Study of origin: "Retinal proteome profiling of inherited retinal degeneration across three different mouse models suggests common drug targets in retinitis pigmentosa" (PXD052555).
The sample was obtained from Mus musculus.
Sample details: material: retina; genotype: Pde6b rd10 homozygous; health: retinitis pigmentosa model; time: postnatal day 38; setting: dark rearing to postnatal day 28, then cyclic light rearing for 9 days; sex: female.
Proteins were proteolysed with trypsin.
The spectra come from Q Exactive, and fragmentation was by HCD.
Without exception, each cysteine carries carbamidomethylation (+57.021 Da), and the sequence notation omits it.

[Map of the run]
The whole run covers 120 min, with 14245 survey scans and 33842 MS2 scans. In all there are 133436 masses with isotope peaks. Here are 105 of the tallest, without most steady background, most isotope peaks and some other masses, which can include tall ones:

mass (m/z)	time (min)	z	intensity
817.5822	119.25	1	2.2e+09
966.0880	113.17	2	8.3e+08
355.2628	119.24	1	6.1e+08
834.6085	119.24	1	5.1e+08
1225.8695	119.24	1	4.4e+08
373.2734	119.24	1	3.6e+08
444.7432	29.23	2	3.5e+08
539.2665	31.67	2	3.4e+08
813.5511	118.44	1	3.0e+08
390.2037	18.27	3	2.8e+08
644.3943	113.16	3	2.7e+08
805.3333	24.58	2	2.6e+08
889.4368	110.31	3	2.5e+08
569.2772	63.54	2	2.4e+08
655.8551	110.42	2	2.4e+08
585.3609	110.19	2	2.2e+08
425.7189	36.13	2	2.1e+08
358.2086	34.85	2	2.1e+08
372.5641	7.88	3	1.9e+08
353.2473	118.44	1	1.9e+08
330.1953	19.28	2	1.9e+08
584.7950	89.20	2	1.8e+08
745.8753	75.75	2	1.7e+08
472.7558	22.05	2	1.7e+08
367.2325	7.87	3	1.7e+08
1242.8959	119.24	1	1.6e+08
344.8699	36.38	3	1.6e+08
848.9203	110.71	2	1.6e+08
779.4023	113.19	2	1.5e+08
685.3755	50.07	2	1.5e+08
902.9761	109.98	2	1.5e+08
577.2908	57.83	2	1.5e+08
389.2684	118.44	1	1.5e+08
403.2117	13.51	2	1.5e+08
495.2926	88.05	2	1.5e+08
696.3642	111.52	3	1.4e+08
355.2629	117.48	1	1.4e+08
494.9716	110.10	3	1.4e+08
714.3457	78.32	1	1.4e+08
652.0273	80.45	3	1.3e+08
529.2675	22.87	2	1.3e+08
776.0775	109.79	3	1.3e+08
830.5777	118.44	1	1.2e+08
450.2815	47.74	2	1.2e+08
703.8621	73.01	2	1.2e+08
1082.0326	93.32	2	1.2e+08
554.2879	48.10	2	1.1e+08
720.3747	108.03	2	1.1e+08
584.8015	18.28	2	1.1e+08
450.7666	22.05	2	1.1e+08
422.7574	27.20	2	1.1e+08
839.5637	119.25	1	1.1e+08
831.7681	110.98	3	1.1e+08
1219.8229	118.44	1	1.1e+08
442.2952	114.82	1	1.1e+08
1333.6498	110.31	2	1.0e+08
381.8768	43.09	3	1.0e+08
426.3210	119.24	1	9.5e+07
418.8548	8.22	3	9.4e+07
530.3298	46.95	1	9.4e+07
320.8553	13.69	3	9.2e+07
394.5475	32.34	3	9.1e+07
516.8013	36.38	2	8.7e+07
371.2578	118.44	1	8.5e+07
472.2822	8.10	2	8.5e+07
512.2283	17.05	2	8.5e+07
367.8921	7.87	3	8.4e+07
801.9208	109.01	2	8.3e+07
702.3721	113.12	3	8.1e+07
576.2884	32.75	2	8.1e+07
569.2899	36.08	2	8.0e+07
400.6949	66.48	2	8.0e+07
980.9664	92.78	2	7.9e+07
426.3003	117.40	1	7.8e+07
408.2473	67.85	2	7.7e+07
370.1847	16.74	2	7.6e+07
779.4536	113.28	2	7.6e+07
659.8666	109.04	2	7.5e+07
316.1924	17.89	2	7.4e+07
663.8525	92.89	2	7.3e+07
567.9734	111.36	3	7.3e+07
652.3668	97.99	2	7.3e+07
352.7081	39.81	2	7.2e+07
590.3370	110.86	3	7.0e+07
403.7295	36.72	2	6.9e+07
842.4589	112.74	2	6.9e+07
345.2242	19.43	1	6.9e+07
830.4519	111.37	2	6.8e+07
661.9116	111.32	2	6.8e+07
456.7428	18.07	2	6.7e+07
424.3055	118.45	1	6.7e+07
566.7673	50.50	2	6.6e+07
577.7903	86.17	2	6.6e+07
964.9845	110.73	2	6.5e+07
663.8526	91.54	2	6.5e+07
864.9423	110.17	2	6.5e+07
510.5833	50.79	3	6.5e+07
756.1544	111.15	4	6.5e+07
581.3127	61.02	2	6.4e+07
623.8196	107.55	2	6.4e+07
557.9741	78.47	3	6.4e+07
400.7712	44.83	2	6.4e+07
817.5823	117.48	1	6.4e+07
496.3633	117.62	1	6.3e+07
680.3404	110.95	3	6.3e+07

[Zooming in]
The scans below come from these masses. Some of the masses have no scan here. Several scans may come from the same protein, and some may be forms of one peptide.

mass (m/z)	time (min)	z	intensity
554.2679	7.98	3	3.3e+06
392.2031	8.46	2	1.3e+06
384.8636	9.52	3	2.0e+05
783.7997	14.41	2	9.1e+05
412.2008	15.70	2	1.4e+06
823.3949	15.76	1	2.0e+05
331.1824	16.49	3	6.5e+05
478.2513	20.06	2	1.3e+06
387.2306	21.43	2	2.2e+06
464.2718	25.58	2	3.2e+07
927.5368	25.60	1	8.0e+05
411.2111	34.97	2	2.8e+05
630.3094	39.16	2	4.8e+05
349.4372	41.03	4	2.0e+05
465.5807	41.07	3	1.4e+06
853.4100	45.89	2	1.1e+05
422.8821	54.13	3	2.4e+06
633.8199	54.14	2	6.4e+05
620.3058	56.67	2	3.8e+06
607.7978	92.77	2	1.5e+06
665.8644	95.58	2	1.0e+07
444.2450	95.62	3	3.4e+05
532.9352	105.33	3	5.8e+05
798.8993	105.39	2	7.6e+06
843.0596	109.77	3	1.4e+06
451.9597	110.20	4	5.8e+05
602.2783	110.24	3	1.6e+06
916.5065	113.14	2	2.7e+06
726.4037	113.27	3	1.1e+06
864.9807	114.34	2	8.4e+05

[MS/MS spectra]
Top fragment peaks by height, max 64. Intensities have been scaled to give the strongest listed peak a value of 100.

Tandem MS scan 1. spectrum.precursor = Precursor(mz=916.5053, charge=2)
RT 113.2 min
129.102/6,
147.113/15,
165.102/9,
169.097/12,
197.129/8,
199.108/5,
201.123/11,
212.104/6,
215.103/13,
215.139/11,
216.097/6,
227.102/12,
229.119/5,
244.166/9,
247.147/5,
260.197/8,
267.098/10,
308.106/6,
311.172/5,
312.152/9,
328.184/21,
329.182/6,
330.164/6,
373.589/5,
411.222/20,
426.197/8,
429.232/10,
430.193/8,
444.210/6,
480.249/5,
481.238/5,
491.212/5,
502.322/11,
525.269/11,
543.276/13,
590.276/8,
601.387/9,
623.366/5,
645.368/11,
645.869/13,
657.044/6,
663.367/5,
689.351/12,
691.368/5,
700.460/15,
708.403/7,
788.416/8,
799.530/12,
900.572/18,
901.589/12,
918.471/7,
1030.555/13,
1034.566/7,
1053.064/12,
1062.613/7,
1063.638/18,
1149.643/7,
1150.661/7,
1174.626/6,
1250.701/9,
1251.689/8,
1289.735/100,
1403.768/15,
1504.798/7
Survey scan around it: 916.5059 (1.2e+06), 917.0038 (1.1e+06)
Candidate: VDLTNPEYTVVVEIIK
Confidence: 99%
From: THUMP domain-containing protein 1 (Thumpd1, Q99J36)
Matched peaks: 129.102 = y1-H2O, 147.113 = y1, 197.129 = LT-H2O internal, 199.108 = PE-CO internal, 201.123 = TV internal, 212.104 = NP internal, 215.103 = b2, 215.139 = LT internal, 216.097 = TN internal, 227.102 = PE internal, 229.119 = DL internal, 260.197 = y2, 311.172 = LTN-H2O internal, 312.152 = DLT-H2O internal, 328.184 = b3, 329.182 = LTN internal, 330.164 = DLT internal, 411.222 = b4-H2O, 429.232 = b4, 444.210 = DLTN internal, 491.212 = PEYT internal, 502.322 = y4, 525.269 = b5-H2O, 543.276 = b5, 590.276 = PEYTV internal, 601.387 = y5, 645.368 = y11^2+, 645.869 = y11^2+ isotope, 689.351 = PEYTVV internal, 700.460 = y6, 799.530 = y7, 900.572 = y8, 1063.638 = y9, 1289.735 = y11, 1403.768 = y12, 1504.798 = y13

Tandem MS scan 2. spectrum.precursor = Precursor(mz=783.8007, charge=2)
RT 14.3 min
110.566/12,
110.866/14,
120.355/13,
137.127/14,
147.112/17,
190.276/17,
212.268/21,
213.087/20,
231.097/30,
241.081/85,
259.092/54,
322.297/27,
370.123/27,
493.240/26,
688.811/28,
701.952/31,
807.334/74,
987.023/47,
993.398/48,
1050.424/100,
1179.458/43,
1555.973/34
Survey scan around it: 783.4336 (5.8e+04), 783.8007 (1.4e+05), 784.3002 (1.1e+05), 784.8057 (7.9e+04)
Candidate: EEEEGGEGEEEDTK
Confidence: 90%
From: Neurofilament light polypeptide (Nefl, P08551)
Matched peaks: 147.112 = y1, 231.097 = a2, 241.081 = b2-H2O, 259.092 = b2, 370.123 = b3-H2O, 807.334 = y7, 993.398 = y9, 1050.424 = y10, 1179.458 = y11

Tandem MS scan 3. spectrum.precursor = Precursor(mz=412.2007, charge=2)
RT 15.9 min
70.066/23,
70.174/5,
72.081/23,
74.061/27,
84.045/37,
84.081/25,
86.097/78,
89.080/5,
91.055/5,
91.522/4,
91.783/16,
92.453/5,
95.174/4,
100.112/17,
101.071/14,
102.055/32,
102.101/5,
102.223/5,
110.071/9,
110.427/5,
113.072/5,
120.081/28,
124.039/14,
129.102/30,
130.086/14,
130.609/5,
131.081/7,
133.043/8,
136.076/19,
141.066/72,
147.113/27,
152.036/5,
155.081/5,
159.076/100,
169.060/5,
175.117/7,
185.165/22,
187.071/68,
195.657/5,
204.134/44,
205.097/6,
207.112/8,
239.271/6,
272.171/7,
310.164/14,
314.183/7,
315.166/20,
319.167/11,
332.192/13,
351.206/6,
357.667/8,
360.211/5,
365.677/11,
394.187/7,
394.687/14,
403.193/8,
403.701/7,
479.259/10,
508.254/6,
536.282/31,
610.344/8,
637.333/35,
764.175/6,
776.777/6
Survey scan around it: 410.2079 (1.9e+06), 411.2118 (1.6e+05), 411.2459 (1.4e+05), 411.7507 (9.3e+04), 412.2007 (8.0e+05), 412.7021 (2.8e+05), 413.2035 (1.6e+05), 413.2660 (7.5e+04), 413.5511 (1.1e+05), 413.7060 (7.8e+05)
Candidate: GETGFQGK
Confidence: 99%
From: Collagen alpha-1(V) chain (Col5a1, O88207) (or a close relative)
Matched peaks: 74.061 = T immonium, 84.045 = E-H2O immonium, 84.081 = K-NH3 immonium, 101.071 = Q immonium, 102.055 = E immonium, 120.081 = F immonium, 129.102 = y1-H2O, 130.086 = y1-NH3, 147.113 = y1, 159.076 = a2, 169.060 = b2-H2O, 187.071 = b2, 204.134 = y2, 310.164 = y6-H2O^2+, 314.183 = y3-H2O, 315.166 = y3-NH3, 319.167 = y6^2+, 332.192 = y3, 403.193 = parent-H2O^2+, 479.259 = y4, 536.282 = y5, 637.333 = y6

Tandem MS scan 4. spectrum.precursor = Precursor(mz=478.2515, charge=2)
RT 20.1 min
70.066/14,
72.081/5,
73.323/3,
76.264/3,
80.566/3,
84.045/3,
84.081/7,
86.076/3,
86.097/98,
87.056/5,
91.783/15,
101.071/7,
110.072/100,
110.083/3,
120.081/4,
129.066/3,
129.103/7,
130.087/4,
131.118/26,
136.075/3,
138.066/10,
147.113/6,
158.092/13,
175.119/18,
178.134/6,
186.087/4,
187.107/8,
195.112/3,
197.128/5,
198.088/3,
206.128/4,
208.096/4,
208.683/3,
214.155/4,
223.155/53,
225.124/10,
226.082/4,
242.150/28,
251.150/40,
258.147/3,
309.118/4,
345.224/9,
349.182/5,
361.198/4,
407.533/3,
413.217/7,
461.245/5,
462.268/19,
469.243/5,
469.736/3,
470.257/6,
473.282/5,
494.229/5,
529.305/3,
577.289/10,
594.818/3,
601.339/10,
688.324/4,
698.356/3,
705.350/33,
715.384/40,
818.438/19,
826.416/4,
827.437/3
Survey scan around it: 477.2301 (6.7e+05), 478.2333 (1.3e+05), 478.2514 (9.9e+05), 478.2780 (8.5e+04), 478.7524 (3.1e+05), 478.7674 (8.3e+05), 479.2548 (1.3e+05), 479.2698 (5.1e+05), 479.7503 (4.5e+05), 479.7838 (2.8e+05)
Candidate: HLQDLSSR
Confidence: 99%
From: Alpha-2-macroglobulin receptor-associated protein (Lrpap1, P55302)
Matched peaks: 84.045 = Q-NH3 immonium, 86.097 = L/I immonium, 101.071 = Q immonium, 110.072 = H immonium, 158.092 = y1-NH3, 175.119 = y1, 223.155 = a2, 251.150 = b2, 349.182 = y3, 361.198 = b3-H2O, 462.268 = y4, 469.243 = parent-H2O^2+, 469.736 = parent-NH3^2+, 470.257 = LQDL internal, 494.229 = b4, 577.289 = y5, 688.324 = y6-NH3, 705.350 = y6, 818.438 = y7
Likely also present: IQNGAQGIR (2+), giving 242.150 = b2, 345.224 = y3, 473.282 = y4, 601.339 = y6, 715.384 = y7

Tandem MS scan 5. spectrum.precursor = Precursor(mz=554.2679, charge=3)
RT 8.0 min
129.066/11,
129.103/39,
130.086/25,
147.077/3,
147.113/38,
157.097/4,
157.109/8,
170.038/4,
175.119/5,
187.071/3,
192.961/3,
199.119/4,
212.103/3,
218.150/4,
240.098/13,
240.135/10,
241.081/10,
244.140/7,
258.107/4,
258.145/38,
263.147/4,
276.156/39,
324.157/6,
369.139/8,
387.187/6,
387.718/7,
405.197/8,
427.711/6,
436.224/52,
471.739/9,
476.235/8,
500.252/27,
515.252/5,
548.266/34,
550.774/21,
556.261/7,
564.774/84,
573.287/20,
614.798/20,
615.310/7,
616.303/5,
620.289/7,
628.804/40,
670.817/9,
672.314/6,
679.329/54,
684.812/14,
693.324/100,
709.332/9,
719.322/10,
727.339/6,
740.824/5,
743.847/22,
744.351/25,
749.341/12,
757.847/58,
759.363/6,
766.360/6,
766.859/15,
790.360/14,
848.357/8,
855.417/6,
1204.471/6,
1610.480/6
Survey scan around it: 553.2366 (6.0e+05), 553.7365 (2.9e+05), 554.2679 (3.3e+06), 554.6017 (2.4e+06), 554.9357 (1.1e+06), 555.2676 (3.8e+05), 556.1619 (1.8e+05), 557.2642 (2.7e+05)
Candidate: RSPTTRGDAGEQEEK
Confidence: 99%
From: Uncharacterized protein KIAA0513 (Kiaa0513, Q8R0A7)
Matched peaks: 129.066 = AG internal, 129.103 = y1-H2O, 130.086 = y1-NH3, 147.113 = y1, 187.071 = DA internal, 240.098 = EQ-H2O internal, 244.140 = b2, 258.107 = EQ internal, 258.145 = y2-H2O, 276.156 = y2, 387.187 = y3-H2O, 405.197 = y3, 427.711 = b8-NH3^2+, 436.224 = b8^2+, 471.739 = b9^2+, 500.252 = b10^2+, 515.252 = y4-H2O, 548.266 = parent-H2O^3+, 556.261 = b11-NH3^2+, 564.774 = b11^2+, 620.289 = b12-NH3^2+, 628.804 = b12^2+, 684.812 = b13-NH3^2+, 693.324 = b13^2+, 709.332 = y13^2+, 719.322 = y6, 743.847 = y14-H2O^2+, 744.351 = y14-H2O^2+ isotope, 757.847 = b14^2+, 790.360 = y7

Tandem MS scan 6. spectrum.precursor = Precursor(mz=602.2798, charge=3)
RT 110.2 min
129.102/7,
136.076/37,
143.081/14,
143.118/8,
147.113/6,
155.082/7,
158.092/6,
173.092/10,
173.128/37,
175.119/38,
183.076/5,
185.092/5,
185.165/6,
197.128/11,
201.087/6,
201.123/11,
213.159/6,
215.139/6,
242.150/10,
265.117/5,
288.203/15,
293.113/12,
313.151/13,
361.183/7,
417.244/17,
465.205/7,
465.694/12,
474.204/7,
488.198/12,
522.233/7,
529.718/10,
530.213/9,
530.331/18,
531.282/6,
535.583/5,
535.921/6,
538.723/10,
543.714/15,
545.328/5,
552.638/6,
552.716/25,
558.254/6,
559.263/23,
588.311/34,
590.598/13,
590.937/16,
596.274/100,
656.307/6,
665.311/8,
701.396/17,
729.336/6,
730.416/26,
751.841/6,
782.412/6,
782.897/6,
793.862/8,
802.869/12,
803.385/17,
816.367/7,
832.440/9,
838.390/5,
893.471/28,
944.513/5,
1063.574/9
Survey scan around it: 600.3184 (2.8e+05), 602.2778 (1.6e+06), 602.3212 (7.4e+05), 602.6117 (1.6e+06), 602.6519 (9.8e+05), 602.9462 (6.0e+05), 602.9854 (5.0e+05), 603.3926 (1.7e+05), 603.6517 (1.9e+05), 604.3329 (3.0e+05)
Candidate: EAFQNAYLELGGLGER + a potassium ion in place of a proton (+37.956 Da) (site open)
Confidence: 90%
From: Sodium/potassium-transporting ATPase subunit alpha-3 (Atp1a3, Q6PIC6)
Matched peaks: 136.076 = Y immonium, 158.092 = y1-NH3, 173.092 = a2, 175.119 = y1, 183.076 = b2-H2O, 201.087 = b2, 361.183 = y3, 531.282 = y5, 535.583 = y14^3+, 535.921 = y14^3+ isotope, 559.263 = y15^3+, 588.311 = y6, 596.274 = parent-H2O^3+, 656.307 = y12-H2O^2+, 665.311 = y12^2+, 701.396 = y7, 729.336 = y13^2+, 793.862 = y14-H2O^2+, 802.869 = y14^2+, 838.390 = y15^2+

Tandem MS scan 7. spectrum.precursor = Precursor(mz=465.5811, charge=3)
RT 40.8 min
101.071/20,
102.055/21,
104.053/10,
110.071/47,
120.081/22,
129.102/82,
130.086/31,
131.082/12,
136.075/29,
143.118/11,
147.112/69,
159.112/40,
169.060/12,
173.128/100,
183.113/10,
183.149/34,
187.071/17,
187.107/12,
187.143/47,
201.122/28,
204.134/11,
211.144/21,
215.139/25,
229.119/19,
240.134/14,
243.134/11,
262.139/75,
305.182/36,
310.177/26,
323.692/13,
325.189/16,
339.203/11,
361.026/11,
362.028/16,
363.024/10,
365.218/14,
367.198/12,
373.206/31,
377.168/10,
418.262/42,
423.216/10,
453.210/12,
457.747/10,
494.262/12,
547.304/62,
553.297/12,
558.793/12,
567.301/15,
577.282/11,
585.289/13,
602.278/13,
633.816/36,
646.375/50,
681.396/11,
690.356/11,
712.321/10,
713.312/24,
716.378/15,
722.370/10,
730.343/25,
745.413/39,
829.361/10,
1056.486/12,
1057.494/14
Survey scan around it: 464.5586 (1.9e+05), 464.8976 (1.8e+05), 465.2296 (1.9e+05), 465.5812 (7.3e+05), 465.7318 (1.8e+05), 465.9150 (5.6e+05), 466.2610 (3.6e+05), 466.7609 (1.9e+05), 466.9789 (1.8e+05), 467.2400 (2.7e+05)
Candidate: KPLNIDHLSDDK
Confidence: 99%
From: Troponin T, fast skeletal muscle (Tnnt3, Q9QZ47)
Matched peaks: 110.071 = H immonium, 129.102 = y1-H2O, 130.086 = y1-NH3, 147.112 = y1, 262.139 = y2, 325.189 = PLN internal, 377.168 = y3, 453.210 = DHLS internal, 553.297 = PLNID internal, 558.793 = b10-NH3^2+, 567.301 = b10^2+, 577.282 = y5, 585.289 = y10^2+, 633.816 = y11^2+, 681.396 = b6, 690.356 = PLNIDH internal, 829.361 = y7, 1056.486 = y9, 1057.494 = y9 isotope

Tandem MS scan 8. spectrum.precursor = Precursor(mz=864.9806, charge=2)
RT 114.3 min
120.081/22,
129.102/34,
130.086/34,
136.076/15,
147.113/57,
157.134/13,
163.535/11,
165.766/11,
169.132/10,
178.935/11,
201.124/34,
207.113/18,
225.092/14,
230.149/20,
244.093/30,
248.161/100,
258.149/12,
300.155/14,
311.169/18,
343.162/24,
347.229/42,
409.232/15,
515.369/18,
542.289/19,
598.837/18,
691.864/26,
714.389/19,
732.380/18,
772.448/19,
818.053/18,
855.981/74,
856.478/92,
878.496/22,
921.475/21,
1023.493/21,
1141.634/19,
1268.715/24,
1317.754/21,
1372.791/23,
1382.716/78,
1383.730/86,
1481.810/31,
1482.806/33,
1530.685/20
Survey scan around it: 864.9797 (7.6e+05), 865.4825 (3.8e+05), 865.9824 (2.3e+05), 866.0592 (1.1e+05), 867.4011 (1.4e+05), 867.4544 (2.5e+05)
Candidate: EGGLGPLNIPLLADVTK, carrying a sodium ion in place of a proton (+21.982 Da) at an undetermined site
Confidence: 40%
Lower-ranked matches: other [60%]
From: Peroxiredoxin-2 (Prdx2, Q61171), if the peptide is right
Matched peaks: 129.102 = y1-H2O, 130.086 = y1-NH3, 147.113 = y1, 201.124 = VT internal, 230.149 = y2-H2O, 244.093 = b3, 248.161 = y2, 347.229 = y3, 855.981 = parent-H2O^2+, 856.478 = parent-H2O^2+ isotope, 878.496 = y8, 1372.791 = y13, 1481.810 = b15, 1482.806 = b15 isotope

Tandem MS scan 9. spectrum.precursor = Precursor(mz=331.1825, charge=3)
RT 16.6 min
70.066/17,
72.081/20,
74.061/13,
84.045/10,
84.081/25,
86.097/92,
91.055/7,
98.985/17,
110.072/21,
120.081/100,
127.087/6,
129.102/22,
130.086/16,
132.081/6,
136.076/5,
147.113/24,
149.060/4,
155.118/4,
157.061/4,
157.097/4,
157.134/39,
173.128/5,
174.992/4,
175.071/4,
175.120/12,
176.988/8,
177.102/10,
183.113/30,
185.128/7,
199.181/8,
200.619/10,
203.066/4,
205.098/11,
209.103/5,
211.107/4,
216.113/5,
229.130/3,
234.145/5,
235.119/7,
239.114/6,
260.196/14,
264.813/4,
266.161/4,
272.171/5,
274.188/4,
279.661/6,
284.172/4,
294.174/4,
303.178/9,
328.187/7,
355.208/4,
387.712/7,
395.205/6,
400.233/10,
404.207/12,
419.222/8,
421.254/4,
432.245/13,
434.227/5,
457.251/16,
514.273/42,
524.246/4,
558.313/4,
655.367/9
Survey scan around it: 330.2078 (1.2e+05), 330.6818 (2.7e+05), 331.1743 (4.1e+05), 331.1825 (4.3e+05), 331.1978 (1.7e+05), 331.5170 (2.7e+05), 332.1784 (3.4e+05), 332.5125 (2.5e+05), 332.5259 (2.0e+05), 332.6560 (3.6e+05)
Candidate: unknown

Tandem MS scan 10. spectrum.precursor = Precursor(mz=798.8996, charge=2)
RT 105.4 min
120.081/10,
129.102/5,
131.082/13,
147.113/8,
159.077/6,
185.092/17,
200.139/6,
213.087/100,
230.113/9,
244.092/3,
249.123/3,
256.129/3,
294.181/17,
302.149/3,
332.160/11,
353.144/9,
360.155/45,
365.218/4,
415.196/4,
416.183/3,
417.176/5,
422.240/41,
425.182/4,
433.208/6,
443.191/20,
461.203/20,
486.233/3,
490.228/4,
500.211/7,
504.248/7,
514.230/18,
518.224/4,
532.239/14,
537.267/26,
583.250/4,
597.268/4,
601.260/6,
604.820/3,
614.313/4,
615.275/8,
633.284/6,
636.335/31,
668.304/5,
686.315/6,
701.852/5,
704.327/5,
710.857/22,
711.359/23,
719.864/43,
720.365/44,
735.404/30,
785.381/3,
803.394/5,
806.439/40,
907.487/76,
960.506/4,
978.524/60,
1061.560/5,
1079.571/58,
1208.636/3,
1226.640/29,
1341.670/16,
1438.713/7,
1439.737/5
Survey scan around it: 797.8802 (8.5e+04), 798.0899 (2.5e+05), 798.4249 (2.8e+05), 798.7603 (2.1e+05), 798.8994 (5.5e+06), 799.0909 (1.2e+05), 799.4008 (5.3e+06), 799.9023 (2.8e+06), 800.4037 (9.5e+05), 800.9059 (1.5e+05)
Candidate: SAPDFTATAVVDGAFK
Confidence: 99%
From: Peroxiredoxin-2 (Prdx2, Q61171)
Matched peaks: 120.081 = F immonium, 129.102 = y1-H2O, 131.082 = a2, 147.113 = y1, 159.077 = b2, 185.092 = PD-CO internal, 213.087 = PD internal, 244.092 = DGA internal, 249.123 = FT internal, 256.129 = b3, 294.181 = y2, 353.144 = b4-H2O, 360.155 = PDF internal, 365.218 = y3, 422.240 = y4, 461.203 = PDFT internal, 490.228 = a5, 500.211 = b5-H2O, 518.224 = b5, 532.239 = PDFTA internal, 537.267 = y5, 601.260 = b6-H2O, 604.820 = y12-H2O^2+, 633.284 = PDFTAT internal, 636.335 = y6, 710.857 = y14-H2O^2+, 711.359 = y14-H2O^2+ isotope, 719.864 = y14^2+, 720.365 = y14^2+ isotope, 735.404 = y7, 806.439 = y8, 907.487 = y9, 960.506 = y10-H2O, 978.524 = y10, 1061.560 = y11-H2O, 1079.571 = y11, 1208.636 = y12-H2O, 1226.640 = y12, 1341.670 = y13, 1438.713 = y14

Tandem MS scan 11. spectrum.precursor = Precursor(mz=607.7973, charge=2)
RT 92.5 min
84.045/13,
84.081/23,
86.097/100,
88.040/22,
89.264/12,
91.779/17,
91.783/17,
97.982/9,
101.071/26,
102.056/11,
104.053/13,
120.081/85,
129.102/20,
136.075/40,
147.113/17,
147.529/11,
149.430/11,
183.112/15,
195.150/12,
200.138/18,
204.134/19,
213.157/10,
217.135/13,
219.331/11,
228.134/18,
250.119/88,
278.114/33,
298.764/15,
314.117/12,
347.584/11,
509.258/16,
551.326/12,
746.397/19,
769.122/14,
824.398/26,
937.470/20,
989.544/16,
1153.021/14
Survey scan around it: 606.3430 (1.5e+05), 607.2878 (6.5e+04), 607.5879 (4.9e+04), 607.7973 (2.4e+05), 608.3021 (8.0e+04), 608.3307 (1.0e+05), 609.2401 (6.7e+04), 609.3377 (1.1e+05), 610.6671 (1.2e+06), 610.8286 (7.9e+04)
Candidate: NYIMDFQVGK
Confidence: 90%
From: Retinol-binding protein 1 (Rbp1, Q00915)
Matched peaks: 84.045 = Q-NH3 immonium, 84.081 = K-NH3 immonium, 86.097 = L/I immonium, 88.040 = D immonium, 101.071 = Q immonium, 104.053 = M immonium, 120.081 = F immonium, 129.102 = y1-H2O, 136.075 = Y immonium, 147.113 = y1, 200.138 = QV-CO internal, 204.134 = y2, 228.134 = QV internal, 250.119 = a2, 278.114 = b2, 824.398 = y7, 937.470 = y8

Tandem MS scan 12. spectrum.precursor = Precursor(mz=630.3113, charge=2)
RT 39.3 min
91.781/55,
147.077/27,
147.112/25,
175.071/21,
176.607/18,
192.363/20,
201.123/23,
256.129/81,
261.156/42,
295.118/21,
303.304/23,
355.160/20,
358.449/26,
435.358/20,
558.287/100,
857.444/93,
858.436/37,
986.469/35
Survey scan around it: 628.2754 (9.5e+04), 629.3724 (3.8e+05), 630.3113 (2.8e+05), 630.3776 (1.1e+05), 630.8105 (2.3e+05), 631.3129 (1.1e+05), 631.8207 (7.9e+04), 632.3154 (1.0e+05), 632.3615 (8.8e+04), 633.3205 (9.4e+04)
Candidate: SSVEGLEPAENK
Confidence: 99%
From: Signal recognition particle 14 kDa protein (Srp14, P16254)
Matched peaks: 147.077 = a2, 147.112 = y1, 175.071 = b2, 256.129 = b3-H2O, 261.156 = y2, 558.287 = y5, 857.444 = y8, 986.469 = y9

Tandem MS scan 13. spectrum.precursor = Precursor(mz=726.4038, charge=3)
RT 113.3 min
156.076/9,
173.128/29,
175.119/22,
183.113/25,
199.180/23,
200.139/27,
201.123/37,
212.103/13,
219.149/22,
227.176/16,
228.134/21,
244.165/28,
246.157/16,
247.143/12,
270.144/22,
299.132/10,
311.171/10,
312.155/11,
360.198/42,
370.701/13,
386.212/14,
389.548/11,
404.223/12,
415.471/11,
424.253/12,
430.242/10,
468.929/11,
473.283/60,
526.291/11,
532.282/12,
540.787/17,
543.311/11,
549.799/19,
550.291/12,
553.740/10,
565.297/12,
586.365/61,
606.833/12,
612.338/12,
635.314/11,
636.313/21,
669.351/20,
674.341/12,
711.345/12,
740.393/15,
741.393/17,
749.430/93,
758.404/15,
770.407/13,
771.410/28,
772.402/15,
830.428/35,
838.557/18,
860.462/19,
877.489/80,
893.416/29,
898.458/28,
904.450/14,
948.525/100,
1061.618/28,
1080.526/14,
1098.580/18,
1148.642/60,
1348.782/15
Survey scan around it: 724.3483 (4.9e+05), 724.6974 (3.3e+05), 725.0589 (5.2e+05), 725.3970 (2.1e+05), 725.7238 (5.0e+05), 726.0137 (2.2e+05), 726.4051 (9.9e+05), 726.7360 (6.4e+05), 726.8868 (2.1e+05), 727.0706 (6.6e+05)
Candidate: QVTITGSAASISLAQYLINAR
Confidence: 99%
From: Poly(rC)-binding protein 1 (Pcbp1, P60335)
Matched peaks: 173.128 = VT-CO internal, 175.119 = y1, 183.113 = VT-H2O internal, 199.180 = LI-CO internal, 200.139 = a2, 201.123 = VT internal, 227.176 = LI internal, 228.134 = b2, 246.157 = y2, 311.171 = b3-H2O, 312.155 = b3-NH3, 360.198 = y3, 424.253 = b4-H2O, 473.283 = y4, 526.291 = b5-NH3, 543.311 = b5, 586.365 = y5, 669.351 = b7-H2O, 740.393 = b8-H2O, 749.430 = y6, 758.404 = b8, 860.462 = y7-NH3, 877.489 = y7, 898.458 = b10-H2O, 948.525 = y8, 1061.618 = y9, 1098.580 = b12-H2O, 1148.642 = y10

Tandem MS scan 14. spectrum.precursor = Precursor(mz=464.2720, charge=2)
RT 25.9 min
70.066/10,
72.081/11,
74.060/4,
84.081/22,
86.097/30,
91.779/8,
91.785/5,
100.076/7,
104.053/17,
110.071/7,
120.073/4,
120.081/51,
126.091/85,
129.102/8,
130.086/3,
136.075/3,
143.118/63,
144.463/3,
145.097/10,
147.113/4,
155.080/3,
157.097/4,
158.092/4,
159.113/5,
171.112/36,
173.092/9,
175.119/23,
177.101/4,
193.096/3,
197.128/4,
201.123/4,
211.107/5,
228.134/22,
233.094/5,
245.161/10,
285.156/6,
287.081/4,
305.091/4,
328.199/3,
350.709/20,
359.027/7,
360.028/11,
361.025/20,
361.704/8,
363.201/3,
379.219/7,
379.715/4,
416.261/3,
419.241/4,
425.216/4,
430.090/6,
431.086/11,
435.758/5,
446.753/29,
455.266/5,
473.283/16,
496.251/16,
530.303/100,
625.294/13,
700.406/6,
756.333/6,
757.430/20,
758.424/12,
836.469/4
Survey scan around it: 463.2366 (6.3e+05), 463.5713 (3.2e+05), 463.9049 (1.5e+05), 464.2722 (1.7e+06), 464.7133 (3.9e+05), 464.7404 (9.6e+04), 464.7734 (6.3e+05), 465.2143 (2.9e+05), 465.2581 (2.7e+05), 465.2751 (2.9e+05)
Candidate: VGAAVGGAGLR
Confidence: 99%
From: Synaptotagmin-5 (Syt5, Q9R0N5)
Matched peaks: 72.081 = V immonium, 86.097 = L/I immonium, 129.102 = a2, 157.097 = b2, 158.092 = y1-NH3, 175.119 = y1, 228.134 = b3, 285.156 = AVGG internal, 328.199 = y3-NH3, 350.709 = y8^2+, 416.261 = y4, 473.283 = y5, 530.303 = y6, 700.406 = y8

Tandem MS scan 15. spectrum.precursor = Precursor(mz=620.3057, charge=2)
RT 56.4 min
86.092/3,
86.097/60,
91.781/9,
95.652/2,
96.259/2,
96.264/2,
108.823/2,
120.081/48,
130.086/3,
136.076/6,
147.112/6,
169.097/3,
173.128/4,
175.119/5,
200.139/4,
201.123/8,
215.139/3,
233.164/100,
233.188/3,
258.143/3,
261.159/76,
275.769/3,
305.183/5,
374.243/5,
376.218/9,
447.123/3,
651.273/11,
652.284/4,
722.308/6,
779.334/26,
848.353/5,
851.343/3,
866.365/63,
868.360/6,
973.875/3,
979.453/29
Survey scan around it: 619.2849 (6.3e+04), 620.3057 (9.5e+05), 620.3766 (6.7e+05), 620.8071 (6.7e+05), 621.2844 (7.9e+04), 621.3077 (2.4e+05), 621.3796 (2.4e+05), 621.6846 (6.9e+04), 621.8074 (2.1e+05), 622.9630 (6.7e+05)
Candidate: LFISGACDASAK
Confidence: 99%
From: Guanine nucleotide-binding protein G(I)/G(S)/G(T) subunit beta-3 (Gnb3, Q61011)
Matched peaks: 86.097 = L/I immonium, 120.081 = F immonium, 130.086 = y1-NH3, 147.112 = y1, 200.139 = y2-H2O, 201.123 = y2-NH3, 233.164 = a2, 258.143 = ISG internal, 261.159 = b2, 305.183 = y3, 374.243 = b3, 376.218 = y4, 651.273 = y6, 722.308 = y7, 779.334 = y8, 848.353 = y9-H2O, 866.365 = y9, 979.453 = y10

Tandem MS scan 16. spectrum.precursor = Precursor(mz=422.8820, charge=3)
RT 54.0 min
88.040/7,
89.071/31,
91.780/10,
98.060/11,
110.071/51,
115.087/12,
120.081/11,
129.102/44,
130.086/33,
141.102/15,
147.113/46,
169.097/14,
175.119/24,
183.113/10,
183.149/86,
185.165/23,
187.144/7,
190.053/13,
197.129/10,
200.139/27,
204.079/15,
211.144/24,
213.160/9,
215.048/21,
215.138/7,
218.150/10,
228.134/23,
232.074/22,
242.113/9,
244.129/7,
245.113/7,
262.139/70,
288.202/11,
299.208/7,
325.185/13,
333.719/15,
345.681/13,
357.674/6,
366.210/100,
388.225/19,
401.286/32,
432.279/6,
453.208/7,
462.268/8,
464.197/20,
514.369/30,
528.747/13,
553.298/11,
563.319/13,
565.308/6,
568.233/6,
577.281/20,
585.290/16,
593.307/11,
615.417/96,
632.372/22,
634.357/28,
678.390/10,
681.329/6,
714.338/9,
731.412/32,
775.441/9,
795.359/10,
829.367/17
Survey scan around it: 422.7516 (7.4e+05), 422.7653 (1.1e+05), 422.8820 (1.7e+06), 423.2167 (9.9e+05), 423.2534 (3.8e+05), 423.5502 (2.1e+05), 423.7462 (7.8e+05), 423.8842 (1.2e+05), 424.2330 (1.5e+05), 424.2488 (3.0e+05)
Compared with scan 7, this peptide measures about 128.10 Da lighter. Shared peaks include that scan's y1, y2, y5, y7 and y10^2+. Moved by the same mass: that scan's b6 to 553.298 (b5 here).
Candidate: PLNIDHLSDDK
Confidence: 99%
From: Troponin T, fast skeletal muscle (Tnnt3, Q9QZ47)
Matched peaks: 88.040 = D immonium, 110.071 = H immonium, 129.102 = y1-H2O, 130.086 = y1-NH3, 147.113 = y1, 183.149 = a2, 211.144 = b2, 244.129 = y2-H2O, 245.113 = y2-NH3, 262.139 = y2, 325.185 = b3, 345.681 = b6^2+, 357.674 = y6^2+, 453.208 = DHLS internal, 464.197 = y4, 528.747 = y9^2+, 553.298 = b5, 577.281 = y5, 585.290 = y10^2+, 714.338 = y6, 829.367 = y7

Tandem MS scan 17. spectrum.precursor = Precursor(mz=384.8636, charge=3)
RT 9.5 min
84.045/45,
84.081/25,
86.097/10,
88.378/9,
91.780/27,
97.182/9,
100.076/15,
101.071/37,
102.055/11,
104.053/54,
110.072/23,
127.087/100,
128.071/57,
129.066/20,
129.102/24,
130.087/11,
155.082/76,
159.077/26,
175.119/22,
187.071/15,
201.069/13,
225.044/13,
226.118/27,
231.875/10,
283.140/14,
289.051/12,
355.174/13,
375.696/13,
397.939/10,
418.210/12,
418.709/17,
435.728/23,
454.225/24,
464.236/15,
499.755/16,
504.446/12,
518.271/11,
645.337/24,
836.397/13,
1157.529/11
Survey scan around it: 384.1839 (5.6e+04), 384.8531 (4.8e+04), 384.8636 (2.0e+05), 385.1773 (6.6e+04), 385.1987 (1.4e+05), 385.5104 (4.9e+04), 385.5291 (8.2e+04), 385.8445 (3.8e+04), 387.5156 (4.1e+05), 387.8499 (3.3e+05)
Candidate: GPQGPAGRDGLQ
Confidence: 40%
Lower-ranked matches: other [60%]
From: Collagen alpha-1(V) chain (Col5a1, O88207), if the peptide is right
Matched peaks: 84.045 = Q-NH3 immonium, 86.097 = L/I immonium, 101.071 = Q immonium, 127.087 = a2, 129.066 = y1-H2O, 155.082 = b2, 226.118 = GPA internal, 283.140 = b3, 418.709 = b9^2+, 435.728 = y9^2+, 499.755 = y10^2+, 645.337 = y6, 836.397 = b9

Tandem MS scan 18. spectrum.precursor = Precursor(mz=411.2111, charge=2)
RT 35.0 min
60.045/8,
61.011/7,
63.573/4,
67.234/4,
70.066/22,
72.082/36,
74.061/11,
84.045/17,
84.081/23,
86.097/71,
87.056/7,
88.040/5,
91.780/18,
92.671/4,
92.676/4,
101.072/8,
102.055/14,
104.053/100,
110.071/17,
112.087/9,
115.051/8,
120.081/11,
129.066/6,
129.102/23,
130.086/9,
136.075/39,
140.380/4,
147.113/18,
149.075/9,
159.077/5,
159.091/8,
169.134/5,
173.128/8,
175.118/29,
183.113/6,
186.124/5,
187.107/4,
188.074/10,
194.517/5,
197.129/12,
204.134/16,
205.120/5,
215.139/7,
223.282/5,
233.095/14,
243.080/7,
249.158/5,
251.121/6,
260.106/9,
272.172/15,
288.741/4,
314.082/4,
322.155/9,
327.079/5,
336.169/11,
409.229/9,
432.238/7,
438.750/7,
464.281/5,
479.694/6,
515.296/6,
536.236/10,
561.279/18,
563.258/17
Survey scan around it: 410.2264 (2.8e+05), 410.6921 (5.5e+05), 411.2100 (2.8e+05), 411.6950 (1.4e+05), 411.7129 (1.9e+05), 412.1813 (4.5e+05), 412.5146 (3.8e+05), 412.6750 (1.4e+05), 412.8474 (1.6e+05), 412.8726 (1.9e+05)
Candidate: no reliable match

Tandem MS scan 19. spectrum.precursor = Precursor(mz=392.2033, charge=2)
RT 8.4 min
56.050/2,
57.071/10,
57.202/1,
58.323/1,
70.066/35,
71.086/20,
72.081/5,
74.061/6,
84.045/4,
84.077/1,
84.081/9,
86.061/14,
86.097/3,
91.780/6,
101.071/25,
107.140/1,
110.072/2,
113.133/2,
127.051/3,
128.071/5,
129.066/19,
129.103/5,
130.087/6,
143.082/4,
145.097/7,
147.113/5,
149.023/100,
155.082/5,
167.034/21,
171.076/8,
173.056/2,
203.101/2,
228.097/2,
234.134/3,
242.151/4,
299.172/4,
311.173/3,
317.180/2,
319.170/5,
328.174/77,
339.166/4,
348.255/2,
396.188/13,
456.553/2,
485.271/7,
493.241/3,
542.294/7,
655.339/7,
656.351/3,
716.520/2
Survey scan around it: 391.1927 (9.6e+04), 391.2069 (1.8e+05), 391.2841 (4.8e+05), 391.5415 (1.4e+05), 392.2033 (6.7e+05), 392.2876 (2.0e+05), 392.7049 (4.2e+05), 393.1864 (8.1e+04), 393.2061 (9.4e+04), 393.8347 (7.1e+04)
Candidate: QAEPNPK
Confidence: 50%
Lower-ranked matches: other [50%]
From: Protein FAM110B (Fam110b, Q8C739), if the peptide is right
Matched peaks: 70.066 = P immonium, 84.045 = E-H2O immonium, 84.081 = K-NH3 immonium, 101.071 = a1, 129.103 = y1-H2O, 130.087 = y1-NH3, 147.113 = y1, 319.170 = y6-H2O^2+, 328.174 = y6^2+, 655.339 = y6

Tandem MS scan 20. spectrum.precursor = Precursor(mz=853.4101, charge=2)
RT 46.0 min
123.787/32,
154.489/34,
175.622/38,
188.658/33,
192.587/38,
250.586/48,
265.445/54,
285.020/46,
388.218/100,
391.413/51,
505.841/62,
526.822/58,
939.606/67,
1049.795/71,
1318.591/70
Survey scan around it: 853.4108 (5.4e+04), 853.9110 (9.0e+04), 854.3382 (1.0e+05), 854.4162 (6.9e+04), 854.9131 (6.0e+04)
Candidate: RHLSMQSFDESGRR
Confidence: 40%
Lower-ranked matches: other [60%]
From: Ninein (Nin, Q61043), if the peptide is right
Matched peaks: 1318.591 = b11

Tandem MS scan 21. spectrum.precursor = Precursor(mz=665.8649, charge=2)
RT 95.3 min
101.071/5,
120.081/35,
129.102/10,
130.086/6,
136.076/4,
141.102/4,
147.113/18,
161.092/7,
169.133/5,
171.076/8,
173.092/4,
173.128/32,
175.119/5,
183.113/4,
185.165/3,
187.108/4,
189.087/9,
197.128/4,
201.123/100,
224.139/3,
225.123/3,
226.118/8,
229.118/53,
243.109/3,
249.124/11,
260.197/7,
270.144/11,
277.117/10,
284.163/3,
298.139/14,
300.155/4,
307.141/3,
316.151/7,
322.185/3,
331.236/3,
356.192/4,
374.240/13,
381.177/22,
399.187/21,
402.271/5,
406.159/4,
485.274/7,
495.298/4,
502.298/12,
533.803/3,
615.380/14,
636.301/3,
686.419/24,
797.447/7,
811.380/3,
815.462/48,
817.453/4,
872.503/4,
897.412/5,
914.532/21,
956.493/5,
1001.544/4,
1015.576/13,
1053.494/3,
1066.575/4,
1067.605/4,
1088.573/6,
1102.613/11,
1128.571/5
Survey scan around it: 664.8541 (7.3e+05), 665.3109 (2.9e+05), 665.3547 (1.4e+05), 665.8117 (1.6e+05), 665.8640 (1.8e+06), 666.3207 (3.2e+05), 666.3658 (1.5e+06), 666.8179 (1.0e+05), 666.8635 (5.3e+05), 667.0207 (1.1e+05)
Candidate: DLSTVEALQNLK
Confidence: 99%
From: Acidic leucine-rich nuclear phosphoprotein 32 family member E (Anp32e, P97822)
Matched peaks: 101.071 = Q immonium, 129.102 = y1-H2O, 130.086 = y1-NH3, 147.113 = y1, 161.092 = ST-CO internal, 171.076 = ST-H2O internal, 189.087 = ST internal, 201.123 = a2, 229.118 = b2, 243.109 = QN internal, 260.197 = y2, 298.139 = b3-H2O, 300.155 = VEA internal, 316.151 = b3, 356.192 = LQN internal, 374.240 = y3, 399.187 = b4-H2O, 485.274 = y4-NH3, 502.298 = y4, 615.380 = y5, 686.419 = y6, 797.447 = y7-H2O, 815.462 = y7, 914.532 = y8, 1015.576 = y9, 1102.613 = y10

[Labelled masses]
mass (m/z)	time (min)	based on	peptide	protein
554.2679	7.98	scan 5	RSPTTRGDAGEQEEK	Kiaa0513
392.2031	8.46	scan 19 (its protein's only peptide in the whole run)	QAEPNPK (uncertain)	Fam110b, if the peptide is right (rests on one peptide)
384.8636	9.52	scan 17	GPQGPAGRDGLQ (only a guess)	Col5a1, if the peptide is right
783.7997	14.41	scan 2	EEEEGGEGEEEDTK	Nefl
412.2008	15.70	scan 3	GETGFQGK	Col5a1 (or a close relative)
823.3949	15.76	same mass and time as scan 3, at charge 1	GETGFQGK	Col5a1 (or a close relative)
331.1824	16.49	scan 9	not assigned	-
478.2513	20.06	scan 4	HLQDLSSR	Lrpap1
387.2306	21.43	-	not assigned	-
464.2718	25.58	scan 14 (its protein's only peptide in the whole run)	VGAAVGGAGLR	Syt5 (rests on one peptide)
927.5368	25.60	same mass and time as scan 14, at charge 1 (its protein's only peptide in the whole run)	VGAAVGGAGLR	Syt5 (rests on one peptide)
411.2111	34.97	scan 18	not assigned	-
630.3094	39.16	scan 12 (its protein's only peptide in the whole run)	SSVEGLEPAENK	Srp14 (rests on one peptide)
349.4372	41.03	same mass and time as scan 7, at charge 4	KPLNIDHLSDDK	Tnnt3
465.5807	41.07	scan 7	KPLNIDHLSDDK	Tnnt3
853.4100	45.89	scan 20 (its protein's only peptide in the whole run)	RHLSMQSFDESGRR (only a guess)	Nin, if the peptide is right (rests on one peptide)
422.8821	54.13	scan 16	PLNIDHLSDDK	Tnnt3
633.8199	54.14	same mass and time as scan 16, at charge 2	PLNIDHLSDDK	Tnnt3
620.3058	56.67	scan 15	LFISGACDASAK	Gnb3
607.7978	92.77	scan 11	NYIMDFQVGK	Rbp1
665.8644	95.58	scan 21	DLSTVEALQNLK	Anp32e
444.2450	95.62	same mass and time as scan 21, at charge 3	DLSTVEALQNLK	Anp32e
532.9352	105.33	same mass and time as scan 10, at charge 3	SAPDFTATAVVDGAFK	Prdx2
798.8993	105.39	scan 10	SAPDFTATAVVDGAFK	Prdx2
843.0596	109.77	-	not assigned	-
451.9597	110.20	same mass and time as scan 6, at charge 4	EAFQNAYLELGGLGER + a potassium ion in place of a proton (+37.956 Da) (site open)	Atp1a3
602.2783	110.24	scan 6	EAFQNAYLELGGLGER with a potassium ion in place of a proton (+37.956 Da); the site is not settled	Atp1a3
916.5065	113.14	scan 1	VDLTNPEYTVVVEIIK	Thumpd1
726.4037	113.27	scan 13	QVTITGSAASISLAQYLINAR	Pcbp1
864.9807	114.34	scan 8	EGGLGPLNIPLLADVTK with a sodium ion in place of a proton (+21.982 Da); the site is not settled (only a guess)	Prdx2, if the peptide is right

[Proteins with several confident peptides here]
- Scans 7 and 16: 2 peptides of Troponin T, fast skeletal muscle (Tnnt3, Q9QZ47). These scans cover residues 198-209 of its 272 residues.